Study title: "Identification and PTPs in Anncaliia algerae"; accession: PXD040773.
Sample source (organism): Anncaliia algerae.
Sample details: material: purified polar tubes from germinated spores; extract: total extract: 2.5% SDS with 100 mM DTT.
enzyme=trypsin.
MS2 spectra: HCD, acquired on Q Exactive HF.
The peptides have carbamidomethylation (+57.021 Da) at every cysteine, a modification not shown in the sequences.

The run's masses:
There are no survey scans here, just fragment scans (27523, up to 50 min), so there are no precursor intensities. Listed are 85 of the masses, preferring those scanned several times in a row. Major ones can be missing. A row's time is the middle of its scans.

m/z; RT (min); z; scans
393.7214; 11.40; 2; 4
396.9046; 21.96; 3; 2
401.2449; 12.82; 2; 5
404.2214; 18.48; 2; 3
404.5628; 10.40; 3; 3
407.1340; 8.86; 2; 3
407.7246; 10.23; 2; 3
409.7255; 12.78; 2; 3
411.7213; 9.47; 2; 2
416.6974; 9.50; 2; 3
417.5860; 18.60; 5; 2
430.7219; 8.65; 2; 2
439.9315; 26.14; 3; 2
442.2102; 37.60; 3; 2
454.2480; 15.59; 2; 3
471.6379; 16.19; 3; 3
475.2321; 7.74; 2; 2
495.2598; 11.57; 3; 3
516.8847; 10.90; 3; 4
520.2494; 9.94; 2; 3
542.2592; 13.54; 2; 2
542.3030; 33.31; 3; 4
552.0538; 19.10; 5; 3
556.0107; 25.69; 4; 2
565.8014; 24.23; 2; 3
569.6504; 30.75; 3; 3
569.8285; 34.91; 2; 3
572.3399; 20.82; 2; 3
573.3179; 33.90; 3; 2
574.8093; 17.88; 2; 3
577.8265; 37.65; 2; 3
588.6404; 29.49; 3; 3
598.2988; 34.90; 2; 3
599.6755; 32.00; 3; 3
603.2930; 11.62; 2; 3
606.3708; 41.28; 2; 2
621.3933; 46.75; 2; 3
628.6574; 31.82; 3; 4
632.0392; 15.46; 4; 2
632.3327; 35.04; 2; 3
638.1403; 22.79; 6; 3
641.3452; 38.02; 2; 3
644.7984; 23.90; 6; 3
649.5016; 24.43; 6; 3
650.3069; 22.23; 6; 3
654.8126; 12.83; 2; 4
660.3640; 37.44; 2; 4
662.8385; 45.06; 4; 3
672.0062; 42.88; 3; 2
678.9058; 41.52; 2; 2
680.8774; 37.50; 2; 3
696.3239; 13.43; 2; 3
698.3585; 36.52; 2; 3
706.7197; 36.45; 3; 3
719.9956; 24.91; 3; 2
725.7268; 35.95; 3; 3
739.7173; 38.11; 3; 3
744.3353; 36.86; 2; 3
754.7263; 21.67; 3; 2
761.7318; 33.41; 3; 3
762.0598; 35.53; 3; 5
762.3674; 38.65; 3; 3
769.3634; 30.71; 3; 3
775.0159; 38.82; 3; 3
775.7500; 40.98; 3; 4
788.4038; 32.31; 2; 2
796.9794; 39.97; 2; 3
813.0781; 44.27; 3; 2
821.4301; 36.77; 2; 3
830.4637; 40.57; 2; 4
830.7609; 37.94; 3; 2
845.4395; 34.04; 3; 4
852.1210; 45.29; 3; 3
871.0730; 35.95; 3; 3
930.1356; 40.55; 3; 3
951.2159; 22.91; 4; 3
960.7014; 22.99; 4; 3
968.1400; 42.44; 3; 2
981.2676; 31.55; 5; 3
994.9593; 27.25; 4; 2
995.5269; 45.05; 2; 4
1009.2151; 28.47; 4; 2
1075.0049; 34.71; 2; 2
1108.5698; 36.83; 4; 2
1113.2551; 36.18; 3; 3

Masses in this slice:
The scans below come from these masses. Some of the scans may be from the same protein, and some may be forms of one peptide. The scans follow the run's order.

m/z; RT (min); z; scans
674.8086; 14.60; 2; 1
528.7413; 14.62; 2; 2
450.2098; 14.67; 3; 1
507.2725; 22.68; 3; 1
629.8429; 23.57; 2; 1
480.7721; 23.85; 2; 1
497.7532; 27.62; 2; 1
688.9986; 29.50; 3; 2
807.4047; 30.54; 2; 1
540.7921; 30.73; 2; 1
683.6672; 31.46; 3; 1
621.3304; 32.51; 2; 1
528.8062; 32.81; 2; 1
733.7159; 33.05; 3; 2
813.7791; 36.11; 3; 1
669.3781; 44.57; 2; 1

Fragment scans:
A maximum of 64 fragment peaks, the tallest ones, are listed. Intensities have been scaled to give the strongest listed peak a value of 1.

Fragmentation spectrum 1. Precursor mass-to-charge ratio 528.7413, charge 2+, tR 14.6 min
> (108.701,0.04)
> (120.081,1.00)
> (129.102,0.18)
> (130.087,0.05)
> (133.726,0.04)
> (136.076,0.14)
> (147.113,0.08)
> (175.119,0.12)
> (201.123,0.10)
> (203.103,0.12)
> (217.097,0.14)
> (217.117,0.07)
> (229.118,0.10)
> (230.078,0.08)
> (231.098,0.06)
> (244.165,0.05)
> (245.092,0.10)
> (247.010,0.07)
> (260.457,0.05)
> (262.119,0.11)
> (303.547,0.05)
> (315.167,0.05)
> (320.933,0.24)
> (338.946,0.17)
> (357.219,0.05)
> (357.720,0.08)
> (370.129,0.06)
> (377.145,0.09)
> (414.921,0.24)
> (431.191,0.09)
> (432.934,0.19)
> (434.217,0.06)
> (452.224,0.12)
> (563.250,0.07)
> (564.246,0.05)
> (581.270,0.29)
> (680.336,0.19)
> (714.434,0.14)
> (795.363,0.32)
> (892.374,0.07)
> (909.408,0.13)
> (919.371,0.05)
Best match: FNDVENYR
P(correct): 99%
Other candidates: none found
Assignments: 120.08 immonium F, 795.36 y(6), 581.27 y(4), 680.34 y(5), 136.08 immonium Y, 909.41 y(7), 452.22 y(3), 175.12 y(1), 262.12 b(2), 201.12 internal VE-CO, 245.09 b(2)-NH3, 229.12 internal VE, 377.15 b(3), 230.08 internal ND, 892.37 y(7)-NH3, 434.22 y(3)-H2O, 564.25 y(4)-NH3

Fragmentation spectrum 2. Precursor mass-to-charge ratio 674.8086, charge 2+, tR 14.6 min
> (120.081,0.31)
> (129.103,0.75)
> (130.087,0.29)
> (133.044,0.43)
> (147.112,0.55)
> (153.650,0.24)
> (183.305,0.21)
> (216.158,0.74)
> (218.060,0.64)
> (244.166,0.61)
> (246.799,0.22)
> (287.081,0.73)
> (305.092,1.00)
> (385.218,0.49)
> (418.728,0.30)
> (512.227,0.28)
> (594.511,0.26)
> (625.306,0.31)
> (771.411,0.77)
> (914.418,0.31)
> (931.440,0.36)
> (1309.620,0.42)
Best match: CGSICPNYHLK
P(correct): 99%
Other candidates: none found
Assignments: 305.09 b(3), 771.41 y(6), 129.10 y(1)-H2O, 287.08 b(3)-H2O, 218.06 b(2), 147.11 y(1), 133.04 a(1), 931.44 y(7), 625.31 internal PNYHL, 914.42 y(7)-NH3, 130.09 y(1)-NH3, 512.23 internal PNYH

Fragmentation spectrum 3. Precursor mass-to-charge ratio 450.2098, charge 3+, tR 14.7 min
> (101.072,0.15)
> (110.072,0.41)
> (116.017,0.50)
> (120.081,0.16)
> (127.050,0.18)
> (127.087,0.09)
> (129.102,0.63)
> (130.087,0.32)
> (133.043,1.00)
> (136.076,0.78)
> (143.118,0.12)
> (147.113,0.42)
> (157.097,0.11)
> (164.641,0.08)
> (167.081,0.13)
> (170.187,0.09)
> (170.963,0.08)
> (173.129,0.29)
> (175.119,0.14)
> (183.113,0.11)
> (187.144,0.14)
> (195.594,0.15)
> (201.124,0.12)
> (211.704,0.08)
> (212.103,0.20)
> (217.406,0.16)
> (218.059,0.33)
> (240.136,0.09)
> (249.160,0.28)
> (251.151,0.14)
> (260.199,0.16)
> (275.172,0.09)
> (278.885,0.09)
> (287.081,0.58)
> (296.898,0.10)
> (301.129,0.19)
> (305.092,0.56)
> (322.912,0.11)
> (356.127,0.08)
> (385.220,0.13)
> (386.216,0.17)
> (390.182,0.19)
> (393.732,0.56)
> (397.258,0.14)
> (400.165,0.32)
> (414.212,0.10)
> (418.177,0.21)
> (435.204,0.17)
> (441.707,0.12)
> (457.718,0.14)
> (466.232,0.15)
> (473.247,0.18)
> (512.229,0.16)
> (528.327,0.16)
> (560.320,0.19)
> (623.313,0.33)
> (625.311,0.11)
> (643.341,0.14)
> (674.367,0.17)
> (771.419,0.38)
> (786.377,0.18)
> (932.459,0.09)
Same neutral mass as scan 2, at another charge and at about the same time. The peaks in common include scan 2's b(2), b(3), y(1) and y(6).
Best match: CGSICPNYHLK
P(correct): 99%
Other candidates: none found
Assignments: 133.04 a(1), 136.08 immonium Y, 129.10 y(1)-H2O, 287.08 b(3)-H2O, 305.09 b(3), 147.11 y(1), 110.07 immonium H, 771.42 y(6), 218.06 b(2), 130.09 y(1)-NH3, 400.17 b(4)-H2O, 173.13 internal SI-CO, 418.18 b(4), 212.10 internal PN, 301.13 internal YH, 560.32 y(4), 390.18 a(4), 674.37 y(5), 386.22 y(6) 2+, 512.23 internal PNYH, 260.20 y(2), 466.23 y(7) 2+, 251.15 internal HL, 457.72 y(7)-NH3 2+, 397.26 y(3), 201.12 internal SI, 625.31 internal PNYHL, 183.11 internal SI-H2O

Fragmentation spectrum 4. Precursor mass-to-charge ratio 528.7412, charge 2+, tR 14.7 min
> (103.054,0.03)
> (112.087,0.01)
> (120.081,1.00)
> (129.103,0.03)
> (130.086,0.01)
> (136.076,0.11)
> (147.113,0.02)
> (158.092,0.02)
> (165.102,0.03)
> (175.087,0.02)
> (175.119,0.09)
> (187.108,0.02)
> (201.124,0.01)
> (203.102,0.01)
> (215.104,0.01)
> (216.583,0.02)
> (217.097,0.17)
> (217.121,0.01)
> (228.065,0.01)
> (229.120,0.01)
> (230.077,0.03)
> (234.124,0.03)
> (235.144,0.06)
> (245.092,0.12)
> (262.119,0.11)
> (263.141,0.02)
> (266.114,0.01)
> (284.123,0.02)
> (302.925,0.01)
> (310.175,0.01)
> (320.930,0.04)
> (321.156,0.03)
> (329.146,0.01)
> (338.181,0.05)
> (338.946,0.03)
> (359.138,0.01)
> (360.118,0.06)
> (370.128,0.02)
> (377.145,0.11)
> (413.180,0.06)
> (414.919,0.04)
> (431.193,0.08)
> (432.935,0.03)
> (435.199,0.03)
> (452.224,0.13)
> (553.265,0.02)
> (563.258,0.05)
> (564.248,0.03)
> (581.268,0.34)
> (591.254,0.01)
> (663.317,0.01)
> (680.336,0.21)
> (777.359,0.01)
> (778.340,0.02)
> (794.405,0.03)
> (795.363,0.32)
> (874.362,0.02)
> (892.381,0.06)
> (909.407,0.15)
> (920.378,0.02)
Same precursor as scan 1 and at about the same time. The peaks in common include that scan's b(2), b(3), y(1), y(3), y(4), y(5), y(6) and y(7).
Best match: FNDVENYR
P(correct): 99%
Other candidates: none found
Assignments: 120.08 immonium F, 581.27 y(4), 795.36 y(6), 680.34 y(5), 909.41 y(7), 452.22 y(3), 245.09 b(2)-NH3, 377.15 b(3), 262.12 b(2), 136.08 immonium Y, 175.12 y(1), 892.38 y(7)-NH3, 360.12 b(3)-NH3, 338.18 y(2), 563.26 y(4)-H2O, 321.16 y(2)-NH3, 435.20 y(3)-NH3, 230.08 internal ND, 234.12 a(2), 187.11 internal DV-CO, 158.09 y(1)-NH3, 778.34 y(6)-NH3, 229.12 internal VE, 201.12 internal VE-CO, 112.09 immonium R-NH3, 329.15 internal NDV, 777.36 y(6)-H2O, 359.14 b(3)-H2O, 215.10 internal DV

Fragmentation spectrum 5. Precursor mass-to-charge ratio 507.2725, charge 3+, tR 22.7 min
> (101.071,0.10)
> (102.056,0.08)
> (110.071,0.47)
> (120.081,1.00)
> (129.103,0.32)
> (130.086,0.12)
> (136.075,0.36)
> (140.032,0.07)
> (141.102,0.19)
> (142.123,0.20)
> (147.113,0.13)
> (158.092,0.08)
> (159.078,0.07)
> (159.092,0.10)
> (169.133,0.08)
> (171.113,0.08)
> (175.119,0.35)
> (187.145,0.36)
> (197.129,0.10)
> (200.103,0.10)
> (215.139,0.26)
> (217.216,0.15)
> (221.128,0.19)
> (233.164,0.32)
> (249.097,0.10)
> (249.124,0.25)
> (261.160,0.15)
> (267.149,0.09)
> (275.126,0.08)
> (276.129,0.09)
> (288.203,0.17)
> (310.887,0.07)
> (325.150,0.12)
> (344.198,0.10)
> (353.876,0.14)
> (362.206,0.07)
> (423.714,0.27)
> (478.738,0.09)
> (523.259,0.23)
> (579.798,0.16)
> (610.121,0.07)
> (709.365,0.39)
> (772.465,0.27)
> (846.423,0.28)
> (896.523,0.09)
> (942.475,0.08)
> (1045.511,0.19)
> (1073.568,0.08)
Best match: ITFIAQHGNYSLR
P(correct): 99%
Other candidates: none found
Assignments: 120.08 immonium F, 110.07 immonium H, 709.37 y(6), 136.08 immonium Y, 187.15 a(2), 175.12 y(1), 233.16 internal FI-CO, 846.42 y(7), 423.71 y(7) 2+, 215.14 b(2), 249.12 internal TF, 523.26 y(9) 2+, 1045.51 y(9), 221.13 internal TF-CO, 288.20 y(2), 579.80 y(10) 2+, 261.16 internal FI, 101.07 immonium Q, 344.20 b(3)-H2O, 200.10 internal AQ, 197.13 b(2)-H2O, 478.74 y(8)-H2O 2+, 158.09 y(1)-NH3, 362.21 b(3)

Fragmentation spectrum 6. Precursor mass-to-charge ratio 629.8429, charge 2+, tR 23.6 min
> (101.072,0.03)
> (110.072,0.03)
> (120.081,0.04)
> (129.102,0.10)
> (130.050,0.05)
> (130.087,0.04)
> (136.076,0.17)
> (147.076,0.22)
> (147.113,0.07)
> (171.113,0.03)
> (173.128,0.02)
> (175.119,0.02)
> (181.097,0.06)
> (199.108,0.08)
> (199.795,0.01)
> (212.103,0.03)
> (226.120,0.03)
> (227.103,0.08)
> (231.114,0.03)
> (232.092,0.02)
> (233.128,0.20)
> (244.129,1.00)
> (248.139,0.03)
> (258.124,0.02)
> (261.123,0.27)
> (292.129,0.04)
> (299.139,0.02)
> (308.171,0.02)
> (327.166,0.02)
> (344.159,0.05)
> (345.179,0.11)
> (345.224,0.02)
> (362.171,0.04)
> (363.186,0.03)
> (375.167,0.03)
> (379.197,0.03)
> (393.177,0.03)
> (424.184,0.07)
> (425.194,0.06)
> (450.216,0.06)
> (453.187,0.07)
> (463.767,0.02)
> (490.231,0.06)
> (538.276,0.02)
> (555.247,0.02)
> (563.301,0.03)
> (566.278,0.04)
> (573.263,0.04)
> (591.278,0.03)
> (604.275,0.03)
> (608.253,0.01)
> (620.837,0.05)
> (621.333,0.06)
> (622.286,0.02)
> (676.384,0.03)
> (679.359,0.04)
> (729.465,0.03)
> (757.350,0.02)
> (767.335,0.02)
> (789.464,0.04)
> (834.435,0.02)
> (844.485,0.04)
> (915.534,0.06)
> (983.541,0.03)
Best match: QFGHLILSTDK
P(correct): 99%
Other candidates: none found
Assignments: 244.13 y(2)-H2O, 345.18 y(3)-H2O, 129.10 y(1)-H2O, 147.11 y(1), 453.19 b(4)-NH3, 621.33 precursor-NH3 2+, 450.22 y(4), 620.84 precursor-H2O 2+, 789.46 y(7), 130.09 y(1)-NH3, 679.36 b(6)-NH3, 120.08 immonium F, 101.07 a(1), 110.07 immonium H, 563.30 y(5), 248.14 a(2), 676.38 y(6), 983.54 y(9), 363.19 y(3), 308.17 internal GHL, 258.12 b(2)-H2O, 463.77 y(8) 2+

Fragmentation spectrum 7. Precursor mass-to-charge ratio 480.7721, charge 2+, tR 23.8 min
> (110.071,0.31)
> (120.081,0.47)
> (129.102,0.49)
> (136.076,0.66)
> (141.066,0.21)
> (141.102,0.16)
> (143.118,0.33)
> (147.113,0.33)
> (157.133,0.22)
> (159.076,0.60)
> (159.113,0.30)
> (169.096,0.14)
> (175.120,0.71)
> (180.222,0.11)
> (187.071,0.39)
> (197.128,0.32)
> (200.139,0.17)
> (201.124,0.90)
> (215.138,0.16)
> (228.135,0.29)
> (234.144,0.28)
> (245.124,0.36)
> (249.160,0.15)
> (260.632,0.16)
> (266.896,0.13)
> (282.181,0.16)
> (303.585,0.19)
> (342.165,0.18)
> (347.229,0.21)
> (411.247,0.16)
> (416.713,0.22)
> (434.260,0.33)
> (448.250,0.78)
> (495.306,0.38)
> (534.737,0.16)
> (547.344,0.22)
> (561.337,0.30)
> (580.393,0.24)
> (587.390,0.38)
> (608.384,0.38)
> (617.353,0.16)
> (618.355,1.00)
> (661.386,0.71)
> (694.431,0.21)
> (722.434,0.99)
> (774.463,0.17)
Best match: DAINISLSK
P(correct): 99%
Other candidates: none found
Assignments: 661.39 y(6), 159.08 a(2), 129.10 y(1)-H2O, 187.07 b(2), 434.26 y(4), 147.11 y(1), 234.14 y(2), 547.34 y(5), 347.23 y(3)

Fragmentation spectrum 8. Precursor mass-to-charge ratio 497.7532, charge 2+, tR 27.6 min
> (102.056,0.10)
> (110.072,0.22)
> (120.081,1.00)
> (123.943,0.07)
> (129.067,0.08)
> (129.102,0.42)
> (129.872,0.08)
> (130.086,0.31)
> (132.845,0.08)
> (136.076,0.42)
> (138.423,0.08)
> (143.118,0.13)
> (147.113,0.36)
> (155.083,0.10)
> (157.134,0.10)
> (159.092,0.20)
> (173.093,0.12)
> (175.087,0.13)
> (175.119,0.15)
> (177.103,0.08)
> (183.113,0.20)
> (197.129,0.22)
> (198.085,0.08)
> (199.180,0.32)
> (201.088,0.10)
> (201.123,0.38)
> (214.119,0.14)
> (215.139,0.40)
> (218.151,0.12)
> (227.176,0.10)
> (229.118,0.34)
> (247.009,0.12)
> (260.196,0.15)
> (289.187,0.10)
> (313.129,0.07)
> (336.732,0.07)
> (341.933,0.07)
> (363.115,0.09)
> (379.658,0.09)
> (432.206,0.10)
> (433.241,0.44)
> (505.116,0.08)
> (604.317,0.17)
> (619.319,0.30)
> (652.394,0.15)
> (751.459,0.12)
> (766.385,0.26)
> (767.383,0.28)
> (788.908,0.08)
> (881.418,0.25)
Best match: IDFWGSAAK
P(correct): 99%
Other candidates: none found
Assignments: 120.08 immonium F, 433.24 y(5), 129.10 y(1)-H2O, 201.12 a(2), 147.11 y(1), 229.12 b(2), 130.09 y(1)-NH3, 619.32 y(6), 766.39 y(7), 881.42 y(8), 159.09 immonium W, 218.15 y(2), 289.19 y(3), 432.21 y(8)-H2O 2+

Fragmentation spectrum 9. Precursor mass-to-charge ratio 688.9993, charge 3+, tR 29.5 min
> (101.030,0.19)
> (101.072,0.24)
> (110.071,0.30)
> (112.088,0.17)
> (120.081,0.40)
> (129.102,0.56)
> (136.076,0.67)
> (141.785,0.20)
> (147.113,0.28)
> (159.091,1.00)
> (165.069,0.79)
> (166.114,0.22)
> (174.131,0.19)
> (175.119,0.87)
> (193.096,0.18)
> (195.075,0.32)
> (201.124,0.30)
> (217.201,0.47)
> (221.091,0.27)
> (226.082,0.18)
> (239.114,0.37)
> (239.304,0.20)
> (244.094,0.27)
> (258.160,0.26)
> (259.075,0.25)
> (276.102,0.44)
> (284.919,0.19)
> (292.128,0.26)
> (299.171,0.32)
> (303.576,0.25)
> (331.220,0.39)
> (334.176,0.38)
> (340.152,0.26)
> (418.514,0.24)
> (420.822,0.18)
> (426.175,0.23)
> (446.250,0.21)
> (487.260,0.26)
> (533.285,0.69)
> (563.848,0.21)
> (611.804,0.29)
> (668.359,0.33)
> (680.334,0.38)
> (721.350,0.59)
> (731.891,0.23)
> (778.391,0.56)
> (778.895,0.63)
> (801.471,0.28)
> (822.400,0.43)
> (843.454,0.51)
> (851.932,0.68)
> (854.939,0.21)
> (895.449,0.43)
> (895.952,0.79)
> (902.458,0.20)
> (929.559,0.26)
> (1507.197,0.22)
Best match: M(+15.99)QSFGYIGNITYIDDRR
P(correct): 99%
Other candidates: none found
Assignments: 175.12 y(1), 895.95 y(15) 2+ isotope, 851.93 y(14) 2+, 136.08 immonium Y, 778.90 y(13) 2+ isotope, 778.39 y(13) 2+, 276.10 b(2), 895.45 y(15) 2+, 120.08 immonium F, 331.22 y(2), 334.18 internal GYI, 668.36 y(11) 2+, 292.13 internal SFG, 259.08 b(2)-NH3, 101.07 immonium Q, 166.11 y(2) 2+, 446.25 y(3), 112.09 immonium R-NH3

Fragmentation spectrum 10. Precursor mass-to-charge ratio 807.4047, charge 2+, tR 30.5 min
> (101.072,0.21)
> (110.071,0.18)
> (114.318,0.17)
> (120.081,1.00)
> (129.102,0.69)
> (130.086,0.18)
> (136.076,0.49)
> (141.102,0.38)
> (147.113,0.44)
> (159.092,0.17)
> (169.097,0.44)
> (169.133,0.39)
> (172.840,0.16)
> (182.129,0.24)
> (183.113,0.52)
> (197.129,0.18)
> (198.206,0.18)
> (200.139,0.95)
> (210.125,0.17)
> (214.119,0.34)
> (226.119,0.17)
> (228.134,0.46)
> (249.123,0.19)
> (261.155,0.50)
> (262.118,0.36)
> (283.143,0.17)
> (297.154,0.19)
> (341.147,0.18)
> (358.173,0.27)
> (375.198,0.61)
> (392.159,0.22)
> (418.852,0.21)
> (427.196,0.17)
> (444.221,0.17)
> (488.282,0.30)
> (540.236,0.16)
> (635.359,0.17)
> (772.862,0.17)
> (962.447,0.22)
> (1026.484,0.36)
Best match: QVFNVNNYFINNK
P(correct): 99%
Other candidates: none found
Assignments: 120.08 immonium F, 200.14 a(2), 129.10 y(1)-H2O, 375.20 b(3), 261.16 y(2), 136.08 immonium Y, 228.13 b(2), 147.11 y(1), 262.12 internal FN, 214.12 internal NV, 488.28 y(4), 358.17 b(3)-NH3, 392.16 internal NNY, 101.07 a(1), 130.09 y(1)-NH3, 210.13 b(2)-H2O

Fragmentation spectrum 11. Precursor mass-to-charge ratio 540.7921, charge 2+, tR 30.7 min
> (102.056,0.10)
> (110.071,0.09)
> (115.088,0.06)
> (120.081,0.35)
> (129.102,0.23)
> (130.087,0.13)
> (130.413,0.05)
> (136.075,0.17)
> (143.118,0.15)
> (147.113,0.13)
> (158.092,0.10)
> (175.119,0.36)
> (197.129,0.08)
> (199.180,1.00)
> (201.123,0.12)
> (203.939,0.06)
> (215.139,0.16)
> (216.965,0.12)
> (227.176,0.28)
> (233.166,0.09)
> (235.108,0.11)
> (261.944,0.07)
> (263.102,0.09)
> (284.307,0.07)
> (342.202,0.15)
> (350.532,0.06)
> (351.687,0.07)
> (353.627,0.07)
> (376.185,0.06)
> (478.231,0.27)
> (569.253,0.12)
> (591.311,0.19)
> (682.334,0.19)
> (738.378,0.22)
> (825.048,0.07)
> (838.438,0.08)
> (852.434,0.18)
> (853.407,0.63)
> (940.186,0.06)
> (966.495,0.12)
Best match: ILDFISSER via the M+1 peak
P(correct): 99%
Other candidates: none found
Assignments: 199.18 a(2), 853.41 y(7), 175.12 y(1), 120.08 immonium F, 227.18 b(2), 478.23 y(4), 738.38 y(6), 591.31 y(5), 342.20 b(3), 201.12 internal IS, 966.50 y(8), 235.11 internal DF-CO, 102.06 immonium E, 158.09 y(1)-NH3, 263.10 internal DF, 376.19 internal LDF

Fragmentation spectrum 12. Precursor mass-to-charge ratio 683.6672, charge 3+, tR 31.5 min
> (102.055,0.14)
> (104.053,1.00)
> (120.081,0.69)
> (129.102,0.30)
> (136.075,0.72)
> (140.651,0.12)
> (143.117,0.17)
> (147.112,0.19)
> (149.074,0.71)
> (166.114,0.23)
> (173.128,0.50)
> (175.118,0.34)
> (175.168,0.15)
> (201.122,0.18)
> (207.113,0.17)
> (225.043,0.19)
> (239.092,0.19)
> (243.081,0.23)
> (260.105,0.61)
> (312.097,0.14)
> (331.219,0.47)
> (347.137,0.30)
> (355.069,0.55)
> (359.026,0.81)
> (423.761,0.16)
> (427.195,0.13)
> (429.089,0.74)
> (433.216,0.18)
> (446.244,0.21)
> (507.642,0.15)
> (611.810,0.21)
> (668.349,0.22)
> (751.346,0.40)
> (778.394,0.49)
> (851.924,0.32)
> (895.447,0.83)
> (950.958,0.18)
Compared with scan 9, this peptide measures about 16.00 Da lighter. Shared peaks include that scan's y(1), y(2), y(2) 2+, y(3), y(11) 2+, y(13) 2+, y(14) 2+ and y(15) 2+. Moved by the same mass: that scan's b(2) to 260.11.
Best match: MQSFGYIGNITYIDDRR
P(correct): 99%
Other candidates: none found
Assignments: 104.05 immonium M, 895.45 y(15) 2+, 136.08 immonium Y, 120.08 immonium F, 260.11 b(2), 778.39 y(13) 2+, 331.22 y(2), 175.12 y(1), 851.92 y(14) 2+, 347.14 b(3), 243.08 b(2)-NH3, 166.11 y(2) 2+, 668.35 y(11) 2+, 446.24 y(3), 611.81 y(10) 2+, 950.96 y(16)-NH3 2+

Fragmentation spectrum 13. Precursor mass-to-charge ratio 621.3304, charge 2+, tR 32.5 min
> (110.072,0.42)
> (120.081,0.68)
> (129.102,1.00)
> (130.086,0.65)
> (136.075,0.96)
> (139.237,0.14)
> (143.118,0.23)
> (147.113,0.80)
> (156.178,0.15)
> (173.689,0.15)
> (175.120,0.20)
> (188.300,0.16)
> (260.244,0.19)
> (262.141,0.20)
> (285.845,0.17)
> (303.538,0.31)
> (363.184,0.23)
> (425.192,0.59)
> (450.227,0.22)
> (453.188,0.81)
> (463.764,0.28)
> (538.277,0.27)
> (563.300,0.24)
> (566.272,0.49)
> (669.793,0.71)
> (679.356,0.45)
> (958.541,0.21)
Compared with scan 6, the neutral mass is about 17.02 Da lighter. The peaks in common include scan 6's y(1), y(3), y(4), y(5) and y(8) 2+.
Best match: (-17.03)-QFGHLILSTDK
P(correct): 99%
Other candidates: none found
Assignments: 129.10 y(1)-H2O, 453.19 b(4), 147.11 y(1), 120.08 immonium F, 130.09 y(1)-NH3, 425.19 a(4), 566.27 b(5), 679.36 b(6), 110.07 immonium H, 463.76 y(8) 2+, 538.28 a(5), 563.30 y(5), 363.18 y(3), 450.23 y(4), 262.14 y(2)

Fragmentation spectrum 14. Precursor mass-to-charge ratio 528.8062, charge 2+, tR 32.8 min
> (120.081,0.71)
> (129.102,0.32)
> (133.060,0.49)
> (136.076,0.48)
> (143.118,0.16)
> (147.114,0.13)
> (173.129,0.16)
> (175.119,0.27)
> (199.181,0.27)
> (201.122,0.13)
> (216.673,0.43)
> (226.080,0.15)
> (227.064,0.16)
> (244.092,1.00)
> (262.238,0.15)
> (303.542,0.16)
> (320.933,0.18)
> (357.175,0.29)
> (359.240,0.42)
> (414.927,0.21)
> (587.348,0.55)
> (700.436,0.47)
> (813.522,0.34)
Best match: DQLIIDIAR
P(correct): 99%
Other candidates: none found
Assignments: 244.09 b(2), 587.35 y(5), 700.44 y(6), 359.24 y(3), 813.52 y(7), 357.18 b(3), 175.12 y(1), 227.06 b(2)-NH3, 226.08 b(2)-H2O

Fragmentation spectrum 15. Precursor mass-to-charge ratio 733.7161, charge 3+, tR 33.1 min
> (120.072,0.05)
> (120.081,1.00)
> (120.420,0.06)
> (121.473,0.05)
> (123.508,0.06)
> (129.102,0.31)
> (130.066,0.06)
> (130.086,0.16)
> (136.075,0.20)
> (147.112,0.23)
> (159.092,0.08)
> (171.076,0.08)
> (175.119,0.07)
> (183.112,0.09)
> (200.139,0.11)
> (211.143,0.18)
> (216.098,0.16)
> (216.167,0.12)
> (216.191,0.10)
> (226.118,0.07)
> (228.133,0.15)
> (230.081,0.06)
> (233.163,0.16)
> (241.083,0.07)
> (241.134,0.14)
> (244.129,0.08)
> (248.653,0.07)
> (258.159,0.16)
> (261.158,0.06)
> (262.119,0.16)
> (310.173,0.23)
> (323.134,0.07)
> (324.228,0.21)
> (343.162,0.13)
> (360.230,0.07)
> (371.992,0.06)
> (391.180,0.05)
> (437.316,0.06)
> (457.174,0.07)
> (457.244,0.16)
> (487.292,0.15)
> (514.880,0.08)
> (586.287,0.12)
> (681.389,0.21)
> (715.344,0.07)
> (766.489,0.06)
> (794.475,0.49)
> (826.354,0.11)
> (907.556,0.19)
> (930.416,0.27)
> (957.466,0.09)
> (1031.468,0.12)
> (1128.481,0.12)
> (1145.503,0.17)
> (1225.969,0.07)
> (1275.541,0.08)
Best match: INDKPLILFNTSQEEFYK
P(correct): 99%
Other candidates: none found
Assignments: 120.08 immonium F, 794.48 b(7), 129.10 y(1)-H2O, 930.42 y(7), 147.11 y(1), 310.17 y(2), 324.23 internal PLI, 681.39 b(6), 136.08 immonium Y, 907.56 b(8), 211.14 internal PL, 1145.50 y(9), 216.10 internal NT, 457.24 y(3), 130.09 y(1)-NH3, 233.16 internal LF-CO, 262.12 internal FN, 228.13 b(2), 343.16 b(3), 1128.48 y(9)-NH3, 1031.47 y(8), 586.29 y(4), 826.35 y(6)-NH3, 200.14 a(2), 1275.54 y(10)-NH3, 244.13 internal DK, 261.16 internal LF

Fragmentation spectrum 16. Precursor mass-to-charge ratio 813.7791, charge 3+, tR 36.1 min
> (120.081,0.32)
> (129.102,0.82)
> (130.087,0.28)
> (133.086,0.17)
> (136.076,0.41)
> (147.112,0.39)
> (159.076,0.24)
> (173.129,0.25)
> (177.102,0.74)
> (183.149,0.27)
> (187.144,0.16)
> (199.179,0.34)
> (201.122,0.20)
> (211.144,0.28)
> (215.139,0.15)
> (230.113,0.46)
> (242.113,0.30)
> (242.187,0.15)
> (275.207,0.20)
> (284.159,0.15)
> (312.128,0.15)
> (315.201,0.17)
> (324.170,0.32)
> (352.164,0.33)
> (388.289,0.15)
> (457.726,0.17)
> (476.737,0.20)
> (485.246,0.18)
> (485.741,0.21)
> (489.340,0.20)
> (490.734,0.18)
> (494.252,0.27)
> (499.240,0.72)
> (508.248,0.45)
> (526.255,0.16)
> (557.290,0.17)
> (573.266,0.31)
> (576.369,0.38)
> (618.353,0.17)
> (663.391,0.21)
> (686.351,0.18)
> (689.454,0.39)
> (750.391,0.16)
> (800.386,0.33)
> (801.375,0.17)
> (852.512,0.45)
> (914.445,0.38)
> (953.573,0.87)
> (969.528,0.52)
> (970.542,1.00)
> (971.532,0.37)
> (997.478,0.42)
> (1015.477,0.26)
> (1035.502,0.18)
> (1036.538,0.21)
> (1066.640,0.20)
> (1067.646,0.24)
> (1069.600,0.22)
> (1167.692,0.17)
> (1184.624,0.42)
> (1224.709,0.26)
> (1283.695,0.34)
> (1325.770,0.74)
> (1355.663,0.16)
Best match: LPTTCINNTVTGTITYLSTLKK
P(correct): 95%
Other candidates: none found
Assignments: 953.57 y(8), 129.10 y(1)-H2O, 1325.77 y(12), 852.51 y(7), 997.48 b(9)-H2O, 136.08 immonium Y, 689.45 y(6), 147.11 y(1), 914.45 b(8), 576.37 y(5), 800.39 b(7), 573.27 b(5), 211.14 b(2), 130.09 y(1)-NH3, 183.15 a(2), 1224.71 y(11), 1015.48 b(9), 1067.65 y(9) isotope, 663.39 y(12) 2+, 1066.64 y(9), 275.21 y(2), 489.34 y(4), 686.35 b(6), 1167.69 y(10), 1355.66 b(13)-H2O, 388.29 y(3)

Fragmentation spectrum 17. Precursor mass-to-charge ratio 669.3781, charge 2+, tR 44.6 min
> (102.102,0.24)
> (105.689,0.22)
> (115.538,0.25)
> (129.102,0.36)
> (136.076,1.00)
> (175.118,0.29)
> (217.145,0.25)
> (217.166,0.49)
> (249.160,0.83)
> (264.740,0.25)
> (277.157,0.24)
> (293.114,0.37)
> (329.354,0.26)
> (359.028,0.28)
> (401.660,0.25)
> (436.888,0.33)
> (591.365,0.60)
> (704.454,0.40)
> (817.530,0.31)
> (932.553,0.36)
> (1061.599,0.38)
Best match: LYEDIIGIFVR
P(correct): 99%
Other candidates: none found
Assignments: 136.08 immonium Y, 249.16 a(2), 591.37 y(5), 704.45 y(6), 1061.60 y(9), 293.11 internal YE, 932.55 y(8), 817.53 y(7), 175.12 y(1), 277.16 b(2)

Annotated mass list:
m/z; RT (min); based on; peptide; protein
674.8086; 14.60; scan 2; CGSICPNYHLK; 40S ribosomal protein S15a (A0A059EYW7)
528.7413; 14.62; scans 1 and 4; FNDVENYR; 40S ribosomal protein S15a (A0A059EYW7)
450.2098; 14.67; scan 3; CGSICPNYHLK; 40S ribosomal protein S15a (A0A059EYW7)
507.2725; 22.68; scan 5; ITFIAQHGNYSLR; V-type proton ATPase catalytic subunit A (A0A059EWM7)
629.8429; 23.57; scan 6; QFGHLILSTDK; 40S ribosomal protein S15a (A0A059EYW7)
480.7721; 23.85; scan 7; DAINISLSK; Importin subunit alpha (A0A059F5F3)
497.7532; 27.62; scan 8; IDFWGSAAK; Uncharacterized protein (A0A059F1E5)
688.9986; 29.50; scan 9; M(+15.99)QSFGYIGNITYIDDRR; 40S ribosomal protein S15a (A0A059EYW7)
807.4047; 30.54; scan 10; QVFNVNNYFINNK; Uncharacterized protein (A0A059F1E5)
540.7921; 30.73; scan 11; ILDFISSER via the M+1 peak; Importin subunit alpha (A0A059F5F3)
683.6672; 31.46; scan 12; MQSFGYIGNITYIDDRR; 40S ribosomal protein S15a (A0A059EYW7)
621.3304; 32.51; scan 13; (-17.03)-QFGHLILSTDK; 40S ribosomal protein S15a (A0A059EYW7)
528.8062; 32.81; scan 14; DQLIIDIAR; V-type proton ATPase catalytic subunit A (A0A059EWM7)
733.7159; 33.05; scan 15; INDKPLILFNTSQEEFYK; Uncharacterized protein (A0A059F1E5)
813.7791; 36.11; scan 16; LPTTCINNTVTGTITYLSTLKK; Uncharacterized protein (A0A059F1E5)
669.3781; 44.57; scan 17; LYEDIIGIFVR; V-type proton ATPase catalytic subunit A (A0A059EWM7)

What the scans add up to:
- Scans 1, 2, 3, 4, 6, 9, 12 and 13: 4 peptides of 40S ribosomal protein S15a (H312_02656, A0A059EYW7). These scans cover residues 38-54, 69-87 and 95-105 of its 127 residues.
- Scans 5, 14 and 17: 3 peptides of V-type proton ATPase catalytic subunit A (H312_03283, A0A059EWM7). These scans cover residues 173-185, 521-529 and 610-620 of its 622 residues.
- Scans 7 and 11: 2 peptides of Importin subunit alpha (H312_00360, A0A059F5F3). These scans cover residues 420-428 and 432-440 of its 450 residues.
- Scans 8, 10, 15 and 16: 4 peptides of Uncharacterized protein (H312_01590, A0A059F1E5). These scans cover residues 167-175, 288-309, 338-355 and 497-509 of its 541 residues.